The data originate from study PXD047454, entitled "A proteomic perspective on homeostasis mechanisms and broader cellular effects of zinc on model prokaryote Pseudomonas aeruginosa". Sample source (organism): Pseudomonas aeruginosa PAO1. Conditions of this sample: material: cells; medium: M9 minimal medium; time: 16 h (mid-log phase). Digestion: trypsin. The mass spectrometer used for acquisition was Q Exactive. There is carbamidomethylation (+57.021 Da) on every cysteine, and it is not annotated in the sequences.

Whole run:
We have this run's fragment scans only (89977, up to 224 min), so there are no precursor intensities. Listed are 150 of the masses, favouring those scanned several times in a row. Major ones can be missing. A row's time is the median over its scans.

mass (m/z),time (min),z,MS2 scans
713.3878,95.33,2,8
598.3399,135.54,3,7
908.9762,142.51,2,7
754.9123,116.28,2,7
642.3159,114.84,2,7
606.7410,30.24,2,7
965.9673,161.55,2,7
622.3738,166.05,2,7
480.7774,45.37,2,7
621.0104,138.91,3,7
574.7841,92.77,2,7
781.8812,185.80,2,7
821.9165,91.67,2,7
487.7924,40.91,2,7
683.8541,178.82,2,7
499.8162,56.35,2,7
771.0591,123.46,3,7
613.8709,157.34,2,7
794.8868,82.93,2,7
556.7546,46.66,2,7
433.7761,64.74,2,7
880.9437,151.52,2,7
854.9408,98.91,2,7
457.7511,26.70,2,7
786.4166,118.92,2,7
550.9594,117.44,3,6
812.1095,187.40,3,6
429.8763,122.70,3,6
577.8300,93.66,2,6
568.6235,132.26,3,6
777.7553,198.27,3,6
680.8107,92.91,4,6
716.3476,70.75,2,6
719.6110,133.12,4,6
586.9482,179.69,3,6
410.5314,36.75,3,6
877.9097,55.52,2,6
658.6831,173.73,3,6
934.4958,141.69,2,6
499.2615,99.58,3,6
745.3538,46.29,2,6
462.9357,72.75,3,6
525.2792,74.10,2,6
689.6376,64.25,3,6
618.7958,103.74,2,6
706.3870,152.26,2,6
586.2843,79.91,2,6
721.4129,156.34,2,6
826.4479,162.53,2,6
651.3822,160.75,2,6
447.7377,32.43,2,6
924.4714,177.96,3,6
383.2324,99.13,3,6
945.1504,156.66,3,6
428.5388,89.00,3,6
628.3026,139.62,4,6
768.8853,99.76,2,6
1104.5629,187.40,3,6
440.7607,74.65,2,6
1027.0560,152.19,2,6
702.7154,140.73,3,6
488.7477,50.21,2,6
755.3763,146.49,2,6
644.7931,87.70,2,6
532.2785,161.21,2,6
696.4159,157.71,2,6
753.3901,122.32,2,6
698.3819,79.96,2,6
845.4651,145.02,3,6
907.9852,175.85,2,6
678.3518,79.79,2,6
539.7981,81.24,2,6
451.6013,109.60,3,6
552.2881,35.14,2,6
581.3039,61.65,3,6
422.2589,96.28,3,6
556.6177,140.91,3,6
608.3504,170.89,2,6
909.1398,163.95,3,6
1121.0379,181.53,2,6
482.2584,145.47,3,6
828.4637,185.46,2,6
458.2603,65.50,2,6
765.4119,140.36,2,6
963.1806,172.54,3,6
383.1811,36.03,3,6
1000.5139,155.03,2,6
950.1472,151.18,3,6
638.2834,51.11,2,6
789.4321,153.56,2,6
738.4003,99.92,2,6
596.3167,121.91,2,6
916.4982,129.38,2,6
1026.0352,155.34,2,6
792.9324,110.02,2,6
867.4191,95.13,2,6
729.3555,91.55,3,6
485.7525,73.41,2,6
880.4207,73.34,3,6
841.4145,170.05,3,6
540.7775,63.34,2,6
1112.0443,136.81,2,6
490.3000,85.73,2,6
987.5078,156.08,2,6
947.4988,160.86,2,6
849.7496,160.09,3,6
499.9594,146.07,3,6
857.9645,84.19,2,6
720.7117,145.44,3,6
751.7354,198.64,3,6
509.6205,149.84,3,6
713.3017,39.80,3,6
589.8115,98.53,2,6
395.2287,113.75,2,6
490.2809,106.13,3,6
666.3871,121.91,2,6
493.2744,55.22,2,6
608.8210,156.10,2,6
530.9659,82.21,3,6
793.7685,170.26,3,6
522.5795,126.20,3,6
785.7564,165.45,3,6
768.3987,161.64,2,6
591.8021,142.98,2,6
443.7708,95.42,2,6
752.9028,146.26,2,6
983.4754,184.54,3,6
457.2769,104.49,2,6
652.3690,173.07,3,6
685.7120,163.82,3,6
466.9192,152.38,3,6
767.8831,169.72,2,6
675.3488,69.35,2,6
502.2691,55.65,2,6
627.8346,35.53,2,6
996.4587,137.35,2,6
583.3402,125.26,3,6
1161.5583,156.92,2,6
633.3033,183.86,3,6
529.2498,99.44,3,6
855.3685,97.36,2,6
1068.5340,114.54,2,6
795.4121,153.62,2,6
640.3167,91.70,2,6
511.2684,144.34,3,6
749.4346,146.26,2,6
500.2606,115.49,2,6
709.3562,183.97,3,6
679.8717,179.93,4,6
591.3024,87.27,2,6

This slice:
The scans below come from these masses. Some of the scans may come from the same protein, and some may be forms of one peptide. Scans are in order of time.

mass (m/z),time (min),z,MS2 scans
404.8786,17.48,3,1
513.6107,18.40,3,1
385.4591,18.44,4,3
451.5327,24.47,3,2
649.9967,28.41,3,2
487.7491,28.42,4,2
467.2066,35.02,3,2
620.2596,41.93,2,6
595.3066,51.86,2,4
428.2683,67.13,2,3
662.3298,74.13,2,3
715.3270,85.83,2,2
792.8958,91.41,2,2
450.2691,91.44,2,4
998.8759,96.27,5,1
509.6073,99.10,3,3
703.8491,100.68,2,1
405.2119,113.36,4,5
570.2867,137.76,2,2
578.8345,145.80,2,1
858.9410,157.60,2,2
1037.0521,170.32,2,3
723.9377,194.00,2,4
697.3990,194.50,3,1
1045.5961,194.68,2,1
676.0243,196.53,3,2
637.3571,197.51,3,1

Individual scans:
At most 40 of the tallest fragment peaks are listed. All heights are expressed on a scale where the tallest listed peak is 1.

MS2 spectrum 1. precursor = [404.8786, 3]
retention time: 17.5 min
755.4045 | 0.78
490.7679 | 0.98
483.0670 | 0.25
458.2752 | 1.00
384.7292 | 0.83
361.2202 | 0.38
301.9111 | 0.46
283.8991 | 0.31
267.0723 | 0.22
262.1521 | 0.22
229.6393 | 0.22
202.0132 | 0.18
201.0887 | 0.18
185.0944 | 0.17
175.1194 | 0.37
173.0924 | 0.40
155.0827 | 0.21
Peak identities: {"175.1194": "y1", "262.1521": "y2", "361.2202": "y3", "458.2752": "y4", "229.6393": "y4++", "755.4045": "y7", "201.0887": "b2", "173.0924": "a2"}
Putative IDs:
1. AEEKPAEPVSR	0.99

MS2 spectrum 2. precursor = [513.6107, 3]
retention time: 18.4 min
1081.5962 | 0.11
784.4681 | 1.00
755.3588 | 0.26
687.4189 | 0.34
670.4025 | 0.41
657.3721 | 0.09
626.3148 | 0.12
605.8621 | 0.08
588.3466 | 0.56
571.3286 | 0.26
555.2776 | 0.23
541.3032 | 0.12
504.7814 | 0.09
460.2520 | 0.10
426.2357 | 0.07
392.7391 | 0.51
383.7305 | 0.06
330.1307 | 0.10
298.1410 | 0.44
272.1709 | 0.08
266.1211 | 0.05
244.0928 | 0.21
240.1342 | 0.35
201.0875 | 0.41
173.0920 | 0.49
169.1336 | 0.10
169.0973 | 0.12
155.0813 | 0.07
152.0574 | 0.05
Against scan 1, this peptide measures about 326.20 Da heavier. Shared peaks include scan 1's b2. Shifted by that mass, divided by the ion's charge: that scan's y2 to 588.3466 (y5 here), y3 to 687.4189 (y6 here), y4 to 784.4681 (y7 here), y4++ to 392.7391 (y7++ here), y7 to 1081.5962 (y10 here).
Peak identities: {"588.3466": "y5", "687.4189": "y6", "784.4681": "y7", "392.7391": "y7++", "1081.5962": "y10", "541.3032": "y10++", "201.0875": "b2", "330.1307": "b3", "555.2776": "b5", "626.3148": "b6", "755.3588": "b7", "383.7305": "y7-H2O++", "173.0920": "a2", "169.0973": "PA internal", "298.1410": "PAE internal", "426.2357": "EKPA internal"}
Putative IDs:
1. AEEKPAEPVSRPTK	0.99

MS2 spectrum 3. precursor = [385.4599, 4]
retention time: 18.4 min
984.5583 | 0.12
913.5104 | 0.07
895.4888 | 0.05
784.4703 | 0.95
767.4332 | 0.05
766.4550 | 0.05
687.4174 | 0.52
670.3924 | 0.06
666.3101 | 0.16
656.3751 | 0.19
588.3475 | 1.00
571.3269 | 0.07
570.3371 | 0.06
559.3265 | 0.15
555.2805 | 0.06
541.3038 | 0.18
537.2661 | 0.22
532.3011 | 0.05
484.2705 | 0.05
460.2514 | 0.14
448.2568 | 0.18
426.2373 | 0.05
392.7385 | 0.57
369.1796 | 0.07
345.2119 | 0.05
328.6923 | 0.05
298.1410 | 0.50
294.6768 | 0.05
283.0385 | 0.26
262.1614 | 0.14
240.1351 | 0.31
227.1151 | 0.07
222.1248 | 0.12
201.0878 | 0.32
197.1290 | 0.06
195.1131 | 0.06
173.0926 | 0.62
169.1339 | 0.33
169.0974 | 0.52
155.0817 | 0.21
Same neutral mass as scan 2, at another charge and at about the same time. The peaks in common include that scan's b2, b5, y5, y6, y7, y7++ and y10++.
Peak identities: {"345.2119": "y3", "588.3475": "y5", "294.6768": "y5++", "687.4174": "y6", "784.4703": "y7", "392.7385": "y7++", "262.1614": "y7+++", "913.5104": "y8", "984.5583": "y9", "541.3038": "y10++", "201.0878": "b2", "555.2805": "b5", "570.3371": "y5-H2O", "571.3269": "y5-NH3", "670.3924": "y6-NH3", "766.4550": "y7-H2O", "767.4332": "y7-NH3", "448.2568": "y8-H2O++", "484.2705": "y9-NH3++", "532.3011": "y10-H2O++", "537.2661": "b5-H2O", "369.1796": "b7-H2O++", "173.0926": "a2", "169.0974": "PA internal", "169.1339": "PV-CO internal", "197.1290": "PV internal", "298.1410": "PAE internal", "426.2373": "EKPA internal"}
Putative IDs:
1. AEEKPAEPVSRPTK	0.99

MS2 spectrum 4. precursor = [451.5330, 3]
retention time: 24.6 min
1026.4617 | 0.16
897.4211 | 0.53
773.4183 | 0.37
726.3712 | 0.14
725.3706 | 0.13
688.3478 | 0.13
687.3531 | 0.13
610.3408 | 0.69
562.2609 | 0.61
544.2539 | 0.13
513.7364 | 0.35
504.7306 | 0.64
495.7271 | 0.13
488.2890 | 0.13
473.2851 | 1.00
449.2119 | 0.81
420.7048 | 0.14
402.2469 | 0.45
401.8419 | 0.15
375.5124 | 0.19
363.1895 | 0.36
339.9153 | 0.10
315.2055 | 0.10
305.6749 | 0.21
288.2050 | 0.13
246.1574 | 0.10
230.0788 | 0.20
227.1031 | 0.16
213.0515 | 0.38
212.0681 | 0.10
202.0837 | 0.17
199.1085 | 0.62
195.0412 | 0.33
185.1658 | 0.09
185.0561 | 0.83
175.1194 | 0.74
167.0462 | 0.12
Peak identities: {"175.1194": "y1", "288.2050": "y2", "402.2469": "y3", "473.2851": "y4", "610.3408": "y5", "305.6749": "y5++", "725.3706": "y6", "363.1895": "y6++", "420.7048": "y7++", "897.4211": "y8", "449.2119": "y8++", "1026.4617": "y9", "513.7364": "y9++", "562.2609": "y10++", "230.0788": "b2", "504.7306": "y9-H2O++", "212.0681": "b2-H2O", "213.0515": "b2-NH3", "202.0837": "a2", "199.1085": "PE-CO internal", "227.1031": "PE internal"}
Putative IDs:
1. DNPEGDDHANIR	0.99

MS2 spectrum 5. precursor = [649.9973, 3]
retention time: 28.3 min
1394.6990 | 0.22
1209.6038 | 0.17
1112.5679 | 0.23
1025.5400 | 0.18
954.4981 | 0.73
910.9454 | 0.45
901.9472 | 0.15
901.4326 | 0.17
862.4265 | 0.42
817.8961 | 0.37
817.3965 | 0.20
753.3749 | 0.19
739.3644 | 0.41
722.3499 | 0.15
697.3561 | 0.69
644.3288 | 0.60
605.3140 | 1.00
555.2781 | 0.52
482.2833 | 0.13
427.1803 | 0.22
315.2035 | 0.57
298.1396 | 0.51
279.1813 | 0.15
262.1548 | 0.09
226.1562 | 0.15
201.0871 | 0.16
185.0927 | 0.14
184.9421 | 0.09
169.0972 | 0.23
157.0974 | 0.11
Peak identities: {"315.2035": "y3", "954.4981": "y9", "1025.5400": "y10", "1112.5679": "y11", "1209.6038": "y12", "605.3140": "y12++", "697.3561": "y14++", "226.1562": "b2", "555.2781": "b5", "739.3644": "b7", "817.3965": "b16++", "901.4326": "b18++", "753.3749": "y15-NH3++", "817.8961": "y16-NH3++", "279.1813": "b3-H2O", "644.3288": "precursor-NH3+++", "157.0974": "PS-CO internal", "169.0972": "PA internal", "185.0927": "PS internal", "201.0871": "AE internal", "298.1396": "PAE internal", "427.1803": "PAEE internal"}
Putative IDs:
1. KPAEEPSPSAGEARPEPAK	0.90

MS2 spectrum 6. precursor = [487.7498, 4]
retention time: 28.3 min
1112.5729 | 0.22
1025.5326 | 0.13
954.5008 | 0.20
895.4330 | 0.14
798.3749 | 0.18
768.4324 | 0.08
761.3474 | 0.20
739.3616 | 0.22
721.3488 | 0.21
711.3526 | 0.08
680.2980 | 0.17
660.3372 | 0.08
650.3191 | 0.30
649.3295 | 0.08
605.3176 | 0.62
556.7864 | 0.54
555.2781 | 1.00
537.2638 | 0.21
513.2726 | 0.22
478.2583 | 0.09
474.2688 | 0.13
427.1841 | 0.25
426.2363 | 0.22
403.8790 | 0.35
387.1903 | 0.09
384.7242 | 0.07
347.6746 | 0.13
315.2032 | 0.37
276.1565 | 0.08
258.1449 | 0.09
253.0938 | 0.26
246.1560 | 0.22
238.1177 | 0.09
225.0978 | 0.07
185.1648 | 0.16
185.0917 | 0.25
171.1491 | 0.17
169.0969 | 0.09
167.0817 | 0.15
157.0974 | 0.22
Same neutral mass as scan 5, in a different charge state and at about the same time. Recurring here: that scan's b5, b7, y3, y9, y10, y11 and y12++.
Peak identities: {"315.2032": "y3", "768.4324": "y7", "384.7242": "y7++", "954.5008": "y9", "1025.5326": "y10", "513.2726": "y10++", "1112.5729": "y11", "556.7864": "y11++", "605.3176": "y12++", "403.8790": "y12+++", "426.2363": "b4", "555.2781": "b5", "739.3616": "b7", "537.2638": "b5-H2O", "721.3488": "b7-H2O", "157.0974": "PS-CO internal", "167.0817": "PS-H2O internal", "169.0969": "PA internal", "185.0917": "PS internal", "427.1841": "PAEE internal"}
Putative IDs:
1. KPAEEPSPSAGEARPEPAK	0.90

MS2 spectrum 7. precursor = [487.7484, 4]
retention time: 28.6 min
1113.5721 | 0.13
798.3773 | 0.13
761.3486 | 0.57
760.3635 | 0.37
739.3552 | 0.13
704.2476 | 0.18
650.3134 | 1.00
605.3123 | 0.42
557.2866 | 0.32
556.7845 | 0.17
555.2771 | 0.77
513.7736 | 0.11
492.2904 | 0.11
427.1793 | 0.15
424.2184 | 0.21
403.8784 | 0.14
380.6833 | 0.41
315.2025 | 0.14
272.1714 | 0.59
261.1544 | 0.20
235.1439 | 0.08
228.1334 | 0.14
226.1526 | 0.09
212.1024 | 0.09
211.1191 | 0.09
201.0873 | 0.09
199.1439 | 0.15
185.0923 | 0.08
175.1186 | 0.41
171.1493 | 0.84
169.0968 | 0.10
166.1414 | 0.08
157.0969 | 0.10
Same neutral mass as scan 5, in a different charge state and at about the same time. Shared peaks include scan 5's b2, b5, b7, y3 and y12++.
Peak identities: {"315.2025": "y3", "556.7845": "y11++", "605.3123": "y12++", "403.8784": "y12+++", "226.1526": "b2", "555.2771": "b5", "739.3552": "b7", "427.1793": "PAEE internal"}
Putative IDs:
1. KPAEEPSPSAGEARPEPAK	0.90

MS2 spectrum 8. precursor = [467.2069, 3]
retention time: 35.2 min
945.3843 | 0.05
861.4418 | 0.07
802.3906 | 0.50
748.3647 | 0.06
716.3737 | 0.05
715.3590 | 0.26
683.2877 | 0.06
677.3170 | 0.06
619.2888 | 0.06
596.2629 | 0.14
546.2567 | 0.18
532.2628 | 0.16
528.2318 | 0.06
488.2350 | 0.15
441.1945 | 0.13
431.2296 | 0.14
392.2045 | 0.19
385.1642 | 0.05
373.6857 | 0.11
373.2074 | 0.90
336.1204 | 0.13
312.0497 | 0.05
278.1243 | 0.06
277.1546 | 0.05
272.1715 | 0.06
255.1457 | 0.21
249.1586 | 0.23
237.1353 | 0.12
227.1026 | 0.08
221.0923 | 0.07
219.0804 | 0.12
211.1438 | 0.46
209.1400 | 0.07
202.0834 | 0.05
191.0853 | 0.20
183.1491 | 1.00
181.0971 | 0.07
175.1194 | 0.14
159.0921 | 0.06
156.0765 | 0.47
Peak identities: none made
Putative IDs: no reliable match

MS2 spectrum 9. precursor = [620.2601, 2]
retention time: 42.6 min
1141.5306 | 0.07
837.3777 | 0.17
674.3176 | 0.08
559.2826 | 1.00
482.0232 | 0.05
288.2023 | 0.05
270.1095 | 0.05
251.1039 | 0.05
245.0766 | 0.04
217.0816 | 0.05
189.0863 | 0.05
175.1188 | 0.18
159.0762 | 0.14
Peak identities: {"175.1188": "y1", "559.2826": "y5", "837.3777": "y7", "159.0762": "b2", "270.1095": "b3-H2O", "189.0863": "SE-CO internal", "217.0816": "SE internal", "245.0766": "ED internal"}
Putative IDs:
1. ASEDYDPATDR	0.99

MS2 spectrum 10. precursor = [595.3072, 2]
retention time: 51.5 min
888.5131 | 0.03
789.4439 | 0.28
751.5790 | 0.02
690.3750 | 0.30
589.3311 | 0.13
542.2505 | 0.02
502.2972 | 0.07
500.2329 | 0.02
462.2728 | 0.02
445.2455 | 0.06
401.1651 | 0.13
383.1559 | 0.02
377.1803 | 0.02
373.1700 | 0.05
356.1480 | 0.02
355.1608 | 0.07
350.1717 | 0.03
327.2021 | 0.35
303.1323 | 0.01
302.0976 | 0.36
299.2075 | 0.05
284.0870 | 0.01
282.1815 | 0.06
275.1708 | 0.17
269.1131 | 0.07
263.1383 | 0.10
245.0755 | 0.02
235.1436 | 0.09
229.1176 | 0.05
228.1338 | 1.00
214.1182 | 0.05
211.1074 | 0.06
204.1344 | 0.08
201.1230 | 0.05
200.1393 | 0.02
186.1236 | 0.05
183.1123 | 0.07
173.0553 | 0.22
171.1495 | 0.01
Peak identities: {"204.1344": "y2", "275.1708": "y3", "502.2972": "y6", "589.3311": "y7", "690.3750": "y8", "789.4439": "y9", "888.5131": "y10", "173.0553": "b2", "302.0976": "b3", "401.1651": "b4", "500.2329": "b5", "186.1236": "y2-H2O", "284.0870": "b3-H2O", "383.1559": "b4-H2O", "373.1700": "a4", "183.1123": "VT-H2O internal", "201.1230": "VT internal", "211.1074": "EV-H2O internal", "228.1338": "GGI internal", "229.1176": "EV internal", "245.0755": "DE internal"}
Putative IDs:
1. GDEVVTSGGIAGK	0.99

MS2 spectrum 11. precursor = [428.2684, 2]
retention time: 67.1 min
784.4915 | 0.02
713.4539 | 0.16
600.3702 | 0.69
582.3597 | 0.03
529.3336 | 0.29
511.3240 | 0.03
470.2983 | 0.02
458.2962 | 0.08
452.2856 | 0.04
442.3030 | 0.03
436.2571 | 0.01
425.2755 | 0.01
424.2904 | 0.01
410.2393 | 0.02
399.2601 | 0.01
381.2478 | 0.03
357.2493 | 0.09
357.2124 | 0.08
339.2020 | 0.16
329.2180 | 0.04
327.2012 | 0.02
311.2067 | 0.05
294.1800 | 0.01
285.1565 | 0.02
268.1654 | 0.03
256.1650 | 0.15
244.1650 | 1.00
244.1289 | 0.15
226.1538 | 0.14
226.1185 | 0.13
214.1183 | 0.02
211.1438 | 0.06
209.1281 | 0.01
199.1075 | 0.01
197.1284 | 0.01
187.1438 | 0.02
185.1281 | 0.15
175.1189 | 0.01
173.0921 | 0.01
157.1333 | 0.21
Peak identities: {"244.1650": "y2", "357.2493": "y3", "458.2962": "y4", "529.3336": "y5", "600.3702": "y6", "713.4539": "y7", "784.4915": "y8", "256.1650": "b3", "327.2012": "b4", "226.1538": "y2-H2O", "511.3240": "y5-H2O", "582.3597": "y6-H2O", "157.1333": "AI-CO internal", "173.0921": "AT internal", "185.1281": "AI internal", "211.1438": "LP internal", "226.1185": "AAT-H2O internal", "244.1289": "AAT internal", "357.2124": "IAAT internal"}
Putative IDs:
1. AAIAATLPK	0.99

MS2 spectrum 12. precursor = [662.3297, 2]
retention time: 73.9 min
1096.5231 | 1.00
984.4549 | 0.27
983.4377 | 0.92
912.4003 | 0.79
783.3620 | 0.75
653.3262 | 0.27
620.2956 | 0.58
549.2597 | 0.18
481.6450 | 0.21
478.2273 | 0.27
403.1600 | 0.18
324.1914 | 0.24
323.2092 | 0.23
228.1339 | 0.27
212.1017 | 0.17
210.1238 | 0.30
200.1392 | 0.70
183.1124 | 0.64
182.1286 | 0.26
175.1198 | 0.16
Peak identities: {"175.1198": "y1", "478.2273": "y4", "549.2597": "y5", "620.2956": "y6", "783.3620": "y7", "912.4003": "y8", "983.4377": "y9", "1096.5231": "y10", "228.1339": "b2", "210.1238": "b2-H2O", "323.2092": "b3-H2O", "324.1914": "b3-NH3", "200.1392": "a2", "653.3262": "precursor-H2O++"}
Putative IDs:
1. QVLAEYAASESR	0.99

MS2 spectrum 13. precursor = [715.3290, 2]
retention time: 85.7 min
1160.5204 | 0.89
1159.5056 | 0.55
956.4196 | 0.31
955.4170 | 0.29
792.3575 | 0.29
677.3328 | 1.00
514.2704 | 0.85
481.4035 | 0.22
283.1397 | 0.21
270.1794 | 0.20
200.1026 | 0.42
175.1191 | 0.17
Peak identities: {"175.1191": "y1", "514.2704": "y5", "677.3328": "y6", "792.3575": "y7", "955.4170": "y8", "1159.5056": "y10", "200.1026": "b3", "283.1397": "PAN internal", "956.4196": "y8 13C"}
Putative IDs:
1. AAGAGFYDYPANGR	0.99

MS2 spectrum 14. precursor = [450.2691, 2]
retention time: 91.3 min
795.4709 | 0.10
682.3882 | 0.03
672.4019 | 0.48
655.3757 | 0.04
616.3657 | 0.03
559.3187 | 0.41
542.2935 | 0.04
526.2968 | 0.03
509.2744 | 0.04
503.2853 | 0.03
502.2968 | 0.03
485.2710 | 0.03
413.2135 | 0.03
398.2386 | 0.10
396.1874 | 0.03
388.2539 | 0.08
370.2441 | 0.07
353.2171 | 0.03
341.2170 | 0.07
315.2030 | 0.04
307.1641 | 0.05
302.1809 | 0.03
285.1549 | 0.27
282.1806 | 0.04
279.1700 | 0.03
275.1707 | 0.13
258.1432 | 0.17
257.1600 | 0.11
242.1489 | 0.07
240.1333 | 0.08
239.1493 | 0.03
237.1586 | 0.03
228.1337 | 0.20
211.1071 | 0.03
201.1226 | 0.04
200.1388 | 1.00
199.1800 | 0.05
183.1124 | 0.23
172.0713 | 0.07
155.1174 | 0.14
Peak identities: {"275.1707": "y2", "388.2539": "y3", "502.2968": "y4", "559.3187": "y5", "672.4019": "y6", "228.1337": "b2", "341.2170": "b3", "398.2386": "b4", "257.1600": "y2-H2O", "258.1432": "y2-NH3", "370.2441": "y3-H2O", "485.2710": "y4-NH3", "542.2935": "y5-NH3", "655.3757": "y6-NH3", "211.1071": "b2-NH3", "200.1388": "a2", "172.0713": "GN internal", "242.1489": "LQ internal", "285.1549": "LGN internal", "413.2135": "GNLQ internal"}
Putative IDs:
1. NLLGNLQK	0.99

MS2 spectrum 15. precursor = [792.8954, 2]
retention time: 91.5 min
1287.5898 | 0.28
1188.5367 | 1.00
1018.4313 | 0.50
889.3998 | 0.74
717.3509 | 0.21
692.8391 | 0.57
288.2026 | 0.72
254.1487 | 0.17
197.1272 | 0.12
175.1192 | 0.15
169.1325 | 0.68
Peak identities: {"175.1192": "y1", "288.2026": "y2", "717.3509": "y6", "889.3998": "y8", "1018.4313": "y9", "1188.5367": "y11", "692.8391": "y13++", "169.1325": "PV-CO internal", "197.1272": "PV internal", "254.1487": "PVG internal"}
Putative IDs:
1. VTPVGLEGDEQGDLR	0.99

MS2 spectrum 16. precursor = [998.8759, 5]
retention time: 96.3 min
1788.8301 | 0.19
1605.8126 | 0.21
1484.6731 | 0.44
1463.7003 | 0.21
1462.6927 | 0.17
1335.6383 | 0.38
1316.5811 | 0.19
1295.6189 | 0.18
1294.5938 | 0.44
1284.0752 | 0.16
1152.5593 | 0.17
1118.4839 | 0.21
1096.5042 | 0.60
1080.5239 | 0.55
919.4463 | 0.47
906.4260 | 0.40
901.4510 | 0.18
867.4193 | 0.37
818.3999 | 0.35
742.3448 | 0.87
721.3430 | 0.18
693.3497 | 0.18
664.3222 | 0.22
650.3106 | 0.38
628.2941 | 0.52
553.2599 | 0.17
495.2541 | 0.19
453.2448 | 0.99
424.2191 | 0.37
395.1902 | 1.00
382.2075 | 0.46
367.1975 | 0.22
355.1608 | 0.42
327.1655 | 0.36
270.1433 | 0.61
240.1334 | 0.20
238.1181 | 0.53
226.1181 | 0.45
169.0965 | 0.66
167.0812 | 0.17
Peak identities: none made
Putative IDs: unidentified

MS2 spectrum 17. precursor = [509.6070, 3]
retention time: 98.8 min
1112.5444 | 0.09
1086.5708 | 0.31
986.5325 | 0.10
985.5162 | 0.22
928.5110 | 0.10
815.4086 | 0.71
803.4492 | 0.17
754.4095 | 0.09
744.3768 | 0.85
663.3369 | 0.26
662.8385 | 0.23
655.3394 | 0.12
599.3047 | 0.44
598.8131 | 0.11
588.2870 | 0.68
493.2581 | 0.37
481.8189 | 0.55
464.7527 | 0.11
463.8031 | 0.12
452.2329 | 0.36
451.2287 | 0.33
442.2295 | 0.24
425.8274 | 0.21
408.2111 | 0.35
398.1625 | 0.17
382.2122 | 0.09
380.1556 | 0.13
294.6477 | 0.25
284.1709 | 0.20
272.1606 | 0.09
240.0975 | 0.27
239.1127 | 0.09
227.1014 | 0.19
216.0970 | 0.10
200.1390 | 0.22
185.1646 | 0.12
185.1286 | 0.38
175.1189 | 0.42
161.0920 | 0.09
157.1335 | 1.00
Peak identities: {"175.1189": "y1", "451.2287": "y3", "588.2870": "y4", "294.6477": "y4++", "744.3768": "y6", "815.4086": "y7", "408.2111": "y7++", "928.5110": "y8", "464.7527": "y8++", "985.5162": "y9", "493.2581": "y9++", "1086.5708": "y10", "185.1286": "b2", "599.3047": "b6", "598.8131": "y11-H2O++", "662.8385": "y12-H2O++", "663.3369": "y12-NH3++", "157.1335": "a2", "272.1606": "TGL internal"}
Putative IDs:
1. ALQQTGLAGVHFER	0.99

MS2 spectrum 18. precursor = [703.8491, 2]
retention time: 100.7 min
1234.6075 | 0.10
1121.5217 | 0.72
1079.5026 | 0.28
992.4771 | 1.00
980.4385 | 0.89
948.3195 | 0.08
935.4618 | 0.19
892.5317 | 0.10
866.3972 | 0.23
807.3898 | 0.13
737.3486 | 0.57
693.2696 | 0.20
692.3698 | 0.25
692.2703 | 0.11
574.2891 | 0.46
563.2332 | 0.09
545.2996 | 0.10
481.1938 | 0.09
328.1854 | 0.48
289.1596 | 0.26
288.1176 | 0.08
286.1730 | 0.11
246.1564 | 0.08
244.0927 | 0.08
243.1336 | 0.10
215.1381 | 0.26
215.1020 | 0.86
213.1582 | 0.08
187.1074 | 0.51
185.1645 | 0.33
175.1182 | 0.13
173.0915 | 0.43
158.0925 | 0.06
Peak identities: {"175.1182": "y1", "246.1564": "y2", "545.2996": "y5", "692.3698": "y6", "807.3898": "y7", "935.4618": "y9", "992.4771": "y10", "1121.5217": "y11", "1234.6075": "y12", "173.0915": "b2", "286.1730": "b3", "158.0925": "y1-NH3", "244.0927": "EGG internal"}
Putative IDs:
1. TAIEGGADFAEVAR	0.99

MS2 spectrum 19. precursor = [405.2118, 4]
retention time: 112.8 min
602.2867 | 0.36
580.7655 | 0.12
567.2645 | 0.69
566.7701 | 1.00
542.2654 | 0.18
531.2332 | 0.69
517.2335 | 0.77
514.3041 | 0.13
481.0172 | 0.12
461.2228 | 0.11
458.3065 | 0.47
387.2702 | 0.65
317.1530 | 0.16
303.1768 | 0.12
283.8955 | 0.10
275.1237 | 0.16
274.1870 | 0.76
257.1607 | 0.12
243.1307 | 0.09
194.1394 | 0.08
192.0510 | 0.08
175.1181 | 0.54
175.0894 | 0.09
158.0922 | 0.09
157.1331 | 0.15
Peak identities: {"175.1181": "y1", "274.1870": "y2", "387.2702": "y3", "194.1394": "y3++", "303.1768": "y5++", "542.2654": "b5", "158.0922": "y1-NH3", "257.1607": "y2-NH3"}
Putative IDs:
1. AEGQRTQELAM(+15.99)LVR	0.55

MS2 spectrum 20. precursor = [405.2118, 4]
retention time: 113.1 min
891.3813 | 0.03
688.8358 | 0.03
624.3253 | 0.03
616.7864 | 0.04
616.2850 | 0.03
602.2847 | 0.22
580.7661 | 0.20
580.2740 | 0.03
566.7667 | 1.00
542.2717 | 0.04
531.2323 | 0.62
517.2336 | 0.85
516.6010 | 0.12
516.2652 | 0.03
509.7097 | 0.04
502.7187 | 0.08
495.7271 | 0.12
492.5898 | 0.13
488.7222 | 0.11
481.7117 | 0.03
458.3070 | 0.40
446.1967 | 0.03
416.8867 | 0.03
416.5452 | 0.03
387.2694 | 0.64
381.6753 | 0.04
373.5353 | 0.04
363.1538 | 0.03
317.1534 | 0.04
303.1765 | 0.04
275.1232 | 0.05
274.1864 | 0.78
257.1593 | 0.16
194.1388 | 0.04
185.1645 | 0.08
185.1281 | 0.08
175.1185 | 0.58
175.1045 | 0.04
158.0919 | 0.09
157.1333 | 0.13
Peak identities: {"175.1185": "y1", "274.1864": "y2", "387.2694": "y3", "194.1388": "y3++", "303.1765": "y5++", "516.2652": "y13+++", "542.2717": "b5", "616.2850": "b11++", "158.0919": "y1-NH3", "257.1593": "y2-NH3", "616.7864": "b11++ 13C"}
Putative IDs:
1. AEGQRTQELAM(+15.99)LVR	0.35

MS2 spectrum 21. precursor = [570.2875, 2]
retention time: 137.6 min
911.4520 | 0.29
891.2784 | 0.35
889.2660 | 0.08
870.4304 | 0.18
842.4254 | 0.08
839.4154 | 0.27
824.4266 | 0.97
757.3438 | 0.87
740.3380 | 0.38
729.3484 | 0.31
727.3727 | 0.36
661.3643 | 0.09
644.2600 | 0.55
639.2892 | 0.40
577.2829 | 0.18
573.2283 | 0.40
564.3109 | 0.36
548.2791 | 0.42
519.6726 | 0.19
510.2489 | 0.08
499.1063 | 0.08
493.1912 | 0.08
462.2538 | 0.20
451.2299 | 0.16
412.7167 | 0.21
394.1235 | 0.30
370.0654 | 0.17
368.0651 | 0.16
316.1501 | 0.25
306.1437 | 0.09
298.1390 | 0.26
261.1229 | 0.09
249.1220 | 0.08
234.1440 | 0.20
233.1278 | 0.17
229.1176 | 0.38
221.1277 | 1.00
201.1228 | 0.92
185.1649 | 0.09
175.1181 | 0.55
Peak identities: {"175.1181": "y1", "451.2299": "y3", "564.3109": "y4", "727.3727": "y5", "824.4266": "y6", "412.7167": "y6++", "911.4520": "y7", "229.1176": "b2", "316.1501": "b3", "298.1390": "b3-H2O", "201.1228": "a2"}
Putative IDs:
1. DLSPYLFER	0.98

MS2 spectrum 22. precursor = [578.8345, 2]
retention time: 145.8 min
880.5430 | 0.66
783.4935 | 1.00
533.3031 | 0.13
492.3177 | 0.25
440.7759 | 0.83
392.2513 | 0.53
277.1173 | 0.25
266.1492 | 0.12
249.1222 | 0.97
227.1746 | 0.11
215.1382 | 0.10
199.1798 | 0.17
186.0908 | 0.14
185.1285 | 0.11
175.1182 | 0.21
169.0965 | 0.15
Peak identities: {"783.4935": "y7", "392.2513": "y7++", "880.5430": "y8", "440.7759": "y8++", "277.1173": "b2", "249.1222": "a2", "169.0965": "PA internal", "185.1285": "AL internal", "199.1798": "LL-CO internal", "227.1746": "LL internal", "266.1492": "PPA internal", "492.3177": "PPALL internal"}
Putative IDs:
1. FEPPALLLEK	0.60

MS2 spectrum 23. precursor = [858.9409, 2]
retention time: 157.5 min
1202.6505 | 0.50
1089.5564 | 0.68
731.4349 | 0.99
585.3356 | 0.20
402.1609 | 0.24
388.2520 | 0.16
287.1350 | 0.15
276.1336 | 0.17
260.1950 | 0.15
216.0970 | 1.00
Peak identities: {"260.1950": "y2", "388.2520": "y3", "731.4349": "y6", "1089.5564": "y9", "1202.6505": "y10", "216.0970": "b2", "287.1350": "b3", "402.1609": "b4", "276.1336": "FQ internal", "585.3356": "PVFQL internal"}
Putative IDs:
1. SQADLLDQDPVFQLK	0.99

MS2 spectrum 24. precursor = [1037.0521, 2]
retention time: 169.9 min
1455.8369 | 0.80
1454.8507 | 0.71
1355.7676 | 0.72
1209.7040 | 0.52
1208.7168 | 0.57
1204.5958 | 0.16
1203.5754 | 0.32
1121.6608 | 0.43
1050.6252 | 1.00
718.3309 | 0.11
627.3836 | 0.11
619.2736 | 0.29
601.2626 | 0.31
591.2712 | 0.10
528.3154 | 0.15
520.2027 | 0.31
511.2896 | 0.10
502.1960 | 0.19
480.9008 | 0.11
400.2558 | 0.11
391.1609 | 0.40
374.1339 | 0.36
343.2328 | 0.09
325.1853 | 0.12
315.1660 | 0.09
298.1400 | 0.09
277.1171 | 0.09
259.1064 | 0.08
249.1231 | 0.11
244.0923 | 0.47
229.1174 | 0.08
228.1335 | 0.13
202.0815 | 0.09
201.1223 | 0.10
Peak identities: {"343.2328": "y3", "400.2558": "y4", "528.3154": "y5", "627.3836": "y6", "1050.6252": "y10", "1121.6608": "y11", "1208.7168": "y12", "1355.7676": "y13", "1454.8507": "y14", "277.1171": "b2", "520.2027": "b4", "619.2736": "b5", "718.3309": "b6", "511.2896": "y5-NH3", "259.1064": "b2-H2O", "374.1339": "b3-H2O", "502.1960": "b4-H2O", "601.2626": "b5-H2O", "249.1231": "a2", "228.1335": "QV internal", "244.0923": "DQ internal", "325.1853": "PLN internal", "391.1609": "FDQ internal"}
Putative IDs:
1. EFDQVVFSAPLNVVQGPVK	0.99

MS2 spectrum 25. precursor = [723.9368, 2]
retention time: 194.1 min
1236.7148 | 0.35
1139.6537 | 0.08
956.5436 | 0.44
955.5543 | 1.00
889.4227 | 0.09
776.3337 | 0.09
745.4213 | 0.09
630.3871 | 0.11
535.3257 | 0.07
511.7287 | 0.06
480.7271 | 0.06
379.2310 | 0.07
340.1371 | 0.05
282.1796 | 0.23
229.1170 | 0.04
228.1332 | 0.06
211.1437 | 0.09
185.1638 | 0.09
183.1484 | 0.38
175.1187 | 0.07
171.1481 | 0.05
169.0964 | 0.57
Peak identities: {"175.1187": "y1", "630.3871": "y6", "745.4213": "y7", "955.5543": "y9", "1236.7148": "y12", "211.1437": "b2", "379.2310": "b4", "183.1484": "a2", "169.0964": "PA internal", "229.1170": "LD internal", "282.1796": "LPA internal"}
Putative IDs:
1. PLPALPLDALLTGR	0.90

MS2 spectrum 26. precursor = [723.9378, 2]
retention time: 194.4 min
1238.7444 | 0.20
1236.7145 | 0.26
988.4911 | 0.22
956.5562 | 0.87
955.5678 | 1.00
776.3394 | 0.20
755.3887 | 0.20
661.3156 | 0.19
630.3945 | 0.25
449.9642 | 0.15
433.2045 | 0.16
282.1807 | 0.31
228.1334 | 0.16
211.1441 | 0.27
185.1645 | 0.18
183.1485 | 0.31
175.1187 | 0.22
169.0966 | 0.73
The same precursor as scan 25 and at about the same time. Recurring here: that scan's b2, y1, y6 and y9.
Peak identities: {"175.1187": "y1", "630.3945": "y6", "955.5678": "y9", "211.1441": "b2", "183.1485": "a2", "282.1807": "LPA internal"}
Putative IDs:
1. PLPALPLDALLTGR	0.90

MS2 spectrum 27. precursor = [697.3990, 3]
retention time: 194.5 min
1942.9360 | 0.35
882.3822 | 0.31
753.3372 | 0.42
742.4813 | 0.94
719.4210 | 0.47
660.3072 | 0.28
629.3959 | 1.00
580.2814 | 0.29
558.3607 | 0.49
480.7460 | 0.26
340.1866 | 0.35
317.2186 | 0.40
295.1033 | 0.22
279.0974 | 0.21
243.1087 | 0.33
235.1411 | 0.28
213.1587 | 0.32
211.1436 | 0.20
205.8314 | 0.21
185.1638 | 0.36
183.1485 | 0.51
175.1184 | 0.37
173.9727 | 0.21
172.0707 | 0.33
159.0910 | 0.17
Peak identities: {"317.2186": "y3", "558.3607": "y6", "629.3959": "y7", "742.4813": "y8", "719.4210": "y14++", "172.0707": "b2", "243.1087": "b3", "183.1485": "LP-CO internal", "185.1638": "VL-CO internal", "211.1436": "LP internal", "213.1587": "VL internal", "340.1866": "PLE internal"}
Putative IDs:
1. GNASLPLPLEEQVLAGAIGLK	0.90

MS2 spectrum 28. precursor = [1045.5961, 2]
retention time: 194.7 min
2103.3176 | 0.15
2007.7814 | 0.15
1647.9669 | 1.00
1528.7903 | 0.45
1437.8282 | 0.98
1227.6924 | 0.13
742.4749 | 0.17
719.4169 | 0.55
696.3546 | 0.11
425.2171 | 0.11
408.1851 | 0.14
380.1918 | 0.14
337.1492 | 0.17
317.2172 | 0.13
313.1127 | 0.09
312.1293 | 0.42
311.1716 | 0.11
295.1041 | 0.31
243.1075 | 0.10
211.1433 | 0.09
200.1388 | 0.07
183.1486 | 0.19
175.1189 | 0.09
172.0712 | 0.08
The same neutral mass as scan 27, at another charge and at about the same time. Recurring here: that scan's b2, b3, y3, y8 and y14++.
Peak identities: {"317.2172": "y3", "742.4749": "y8", "1227.6924": "y12", "1437.8282": "y14", "719.4169": "y14++", "1647.9669": "y16", "172.0712": "b2", "243.1075": "b3", "312.1293": "b4-H2O", "313.1127": "b4-NH3", "425.2171": "b5-H2O", "183.1486": "LP-CO internal", "211.1433": "LP internal", "696.3546": "PLEEQV internal"}
Putative IDs:
1. GNASLPLPLEEQVLAGAIGLK	0.90

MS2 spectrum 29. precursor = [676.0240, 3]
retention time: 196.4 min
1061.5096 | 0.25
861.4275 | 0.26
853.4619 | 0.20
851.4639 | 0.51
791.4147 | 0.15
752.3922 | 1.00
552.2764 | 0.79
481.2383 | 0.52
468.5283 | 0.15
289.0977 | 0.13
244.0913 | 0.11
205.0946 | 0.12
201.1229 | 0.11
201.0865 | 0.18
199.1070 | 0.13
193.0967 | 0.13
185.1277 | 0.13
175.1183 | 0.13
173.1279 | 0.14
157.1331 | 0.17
Peak identities: {"481.2383": "y4", "552.2764": "y5", "752.3922": "y7", "851.4639": "y8", "861.4275": "b7", "1061.5096": "b9", "157.1331": "LA-CO internal", "173.1279": "SI-CO internal", "185.1277": "LA internal", "201.0865": "AE internal", "201.1229": "SI internal", "289.0977": "CQ internal"}
Putative IDs:
1. IFCQQLAAELVSIAGNYK as its M+1 isotope	0.90

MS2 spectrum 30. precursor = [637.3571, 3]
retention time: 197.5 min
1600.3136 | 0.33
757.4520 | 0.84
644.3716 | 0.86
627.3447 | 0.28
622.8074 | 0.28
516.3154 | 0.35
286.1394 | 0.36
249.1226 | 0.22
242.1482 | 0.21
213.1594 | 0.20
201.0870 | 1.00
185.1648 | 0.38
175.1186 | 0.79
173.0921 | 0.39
Peak identities: {"175.1186": "y1", "516.3154": "y4", "644.3716": "y5", "757.4520": "y6", "213.1594": "b2", "185.1648": "a2", "242.1482": "LQ internal", "286.1394": "EGV internal"}
Putative IDs:
1. VLEEGVVAAGDILQLVER	0.90

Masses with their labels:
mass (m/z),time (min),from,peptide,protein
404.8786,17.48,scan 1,AEEKPAEPVSR,minC
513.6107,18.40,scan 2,AEEKPAEPVSRPTK,minC
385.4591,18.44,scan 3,AEEKPAEPVSRPTK,minC
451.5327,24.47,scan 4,DNPEGDDHANIR,Type III effector protein (A0A071KXR5)
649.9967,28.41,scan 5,KPAEEPSPSAGEARPEPAK,minC
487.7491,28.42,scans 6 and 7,KPAEEPSPSAGEARPEPAK,minC
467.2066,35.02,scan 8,unknown,-
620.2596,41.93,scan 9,ASEDYDPATDR,nhaB
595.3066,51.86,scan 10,GDEVVTSGGIAGK,Sec translocon accessory complex subunit YajC (Q9HXI0)
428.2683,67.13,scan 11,AAIAATLPK,Sec translocon accessory complex subunit YajC (Q9HXI0)
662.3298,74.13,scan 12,QVLAEYAASESR,nhaB
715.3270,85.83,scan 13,AAGAGFYDYPANGR,Probable 3-hydroxyacyl-CoA dehydrogenase (Q9I300)
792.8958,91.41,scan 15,VTPVGLEGDEQGDLR,MOSC domain-containing protein (Q9I1P0)
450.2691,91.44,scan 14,NLLGNLQK,Sec translocon accessory complex subunit YajC (Q9HXI0)
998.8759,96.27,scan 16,unknown,-
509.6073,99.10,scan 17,ALQQTGLAGVHFER,Type III effector protein (A0A071KXR5)
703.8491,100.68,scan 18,TAIEGGADFAEVAR,ppiC2
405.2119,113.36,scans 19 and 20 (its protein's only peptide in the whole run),AEGQRTQELAM(+15.99)LVR (uncertain),"Uncharacterized protein (A0A7M3A1B8), if the peptide is right (rests on one peptide)"
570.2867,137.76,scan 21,DLSPYLFER,Nucleotide-diphospho-sugar transferase (Q9I688)
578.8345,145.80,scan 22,FEPPALLLEK (uncertain),"Probable 3-hydroxyacyl-CoA dehydrogenase (Q9I300), if the peptide is right"
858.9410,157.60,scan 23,SQADLLDQDPVFQLK,minC
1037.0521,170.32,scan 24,EFDQVVFSAPLNVVQGPVK,ppiC2
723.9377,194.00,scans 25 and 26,PLPALPLDALLTGR,MOSC domain-containing protein (Q9I1P0)
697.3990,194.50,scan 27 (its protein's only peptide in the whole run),GNASLPLPLEEQVLAGAIGLK,ureC (rests on one peptide)
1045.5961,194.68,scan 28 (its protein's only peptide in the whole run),GNASLPLPLEEQVLAGAIGLK,ureC (rests on one peptide)
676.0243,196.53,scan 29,IFCQQLAAELVSIAGNYK as its M+1 isotope,minC
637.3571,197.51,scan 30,VLEEGVVAAGDILQLVER,MOSC domain-containing protein (Q9I1P0)

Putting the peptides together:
- Scans 1, 2, 3, 5, 6, 7, 23 and 29: 5 peptides of Probable septum site-determining protein MinC (minC, Q9HYZ7). These scans cover residues 2-16, 126-158 and 217-234 of its 263 residues.
- Scans 4 and 17: 2 peptides of Type III effector protein (ALP65_01325, A0A071KXR5). These scans cover residues 80-105 of its 112 residues.
- Scans 9 and 12: 2 peptides of Na(+)/H(+) antiporter NhaB (nhaB, Q9I2S5). These scans cover residues 175-185 and 281-292 of its 500 residues.
- Scans 10, 11 and 14: 3 peptides of Sec translocon accessory complex subunit YajC (PA3822, Q9HXI0). These scans cover residues 54-74 and 98-106 of its 112 residues.
- Scans 15, 25, 26 and 30: 3 peptides of MOSC domain-containing protein (PA2229, Q9I1P0). These scans cover residues 2-15, 39-53 and 153-170 of its 239 residues.
- Scans 18 and 24: 2 peptides of Peptidyl-prolyl cis-trans isomerase C (ppiC2, Q9HWK5). These scans cover residues 22-35 and 60-78 of its 93 residues.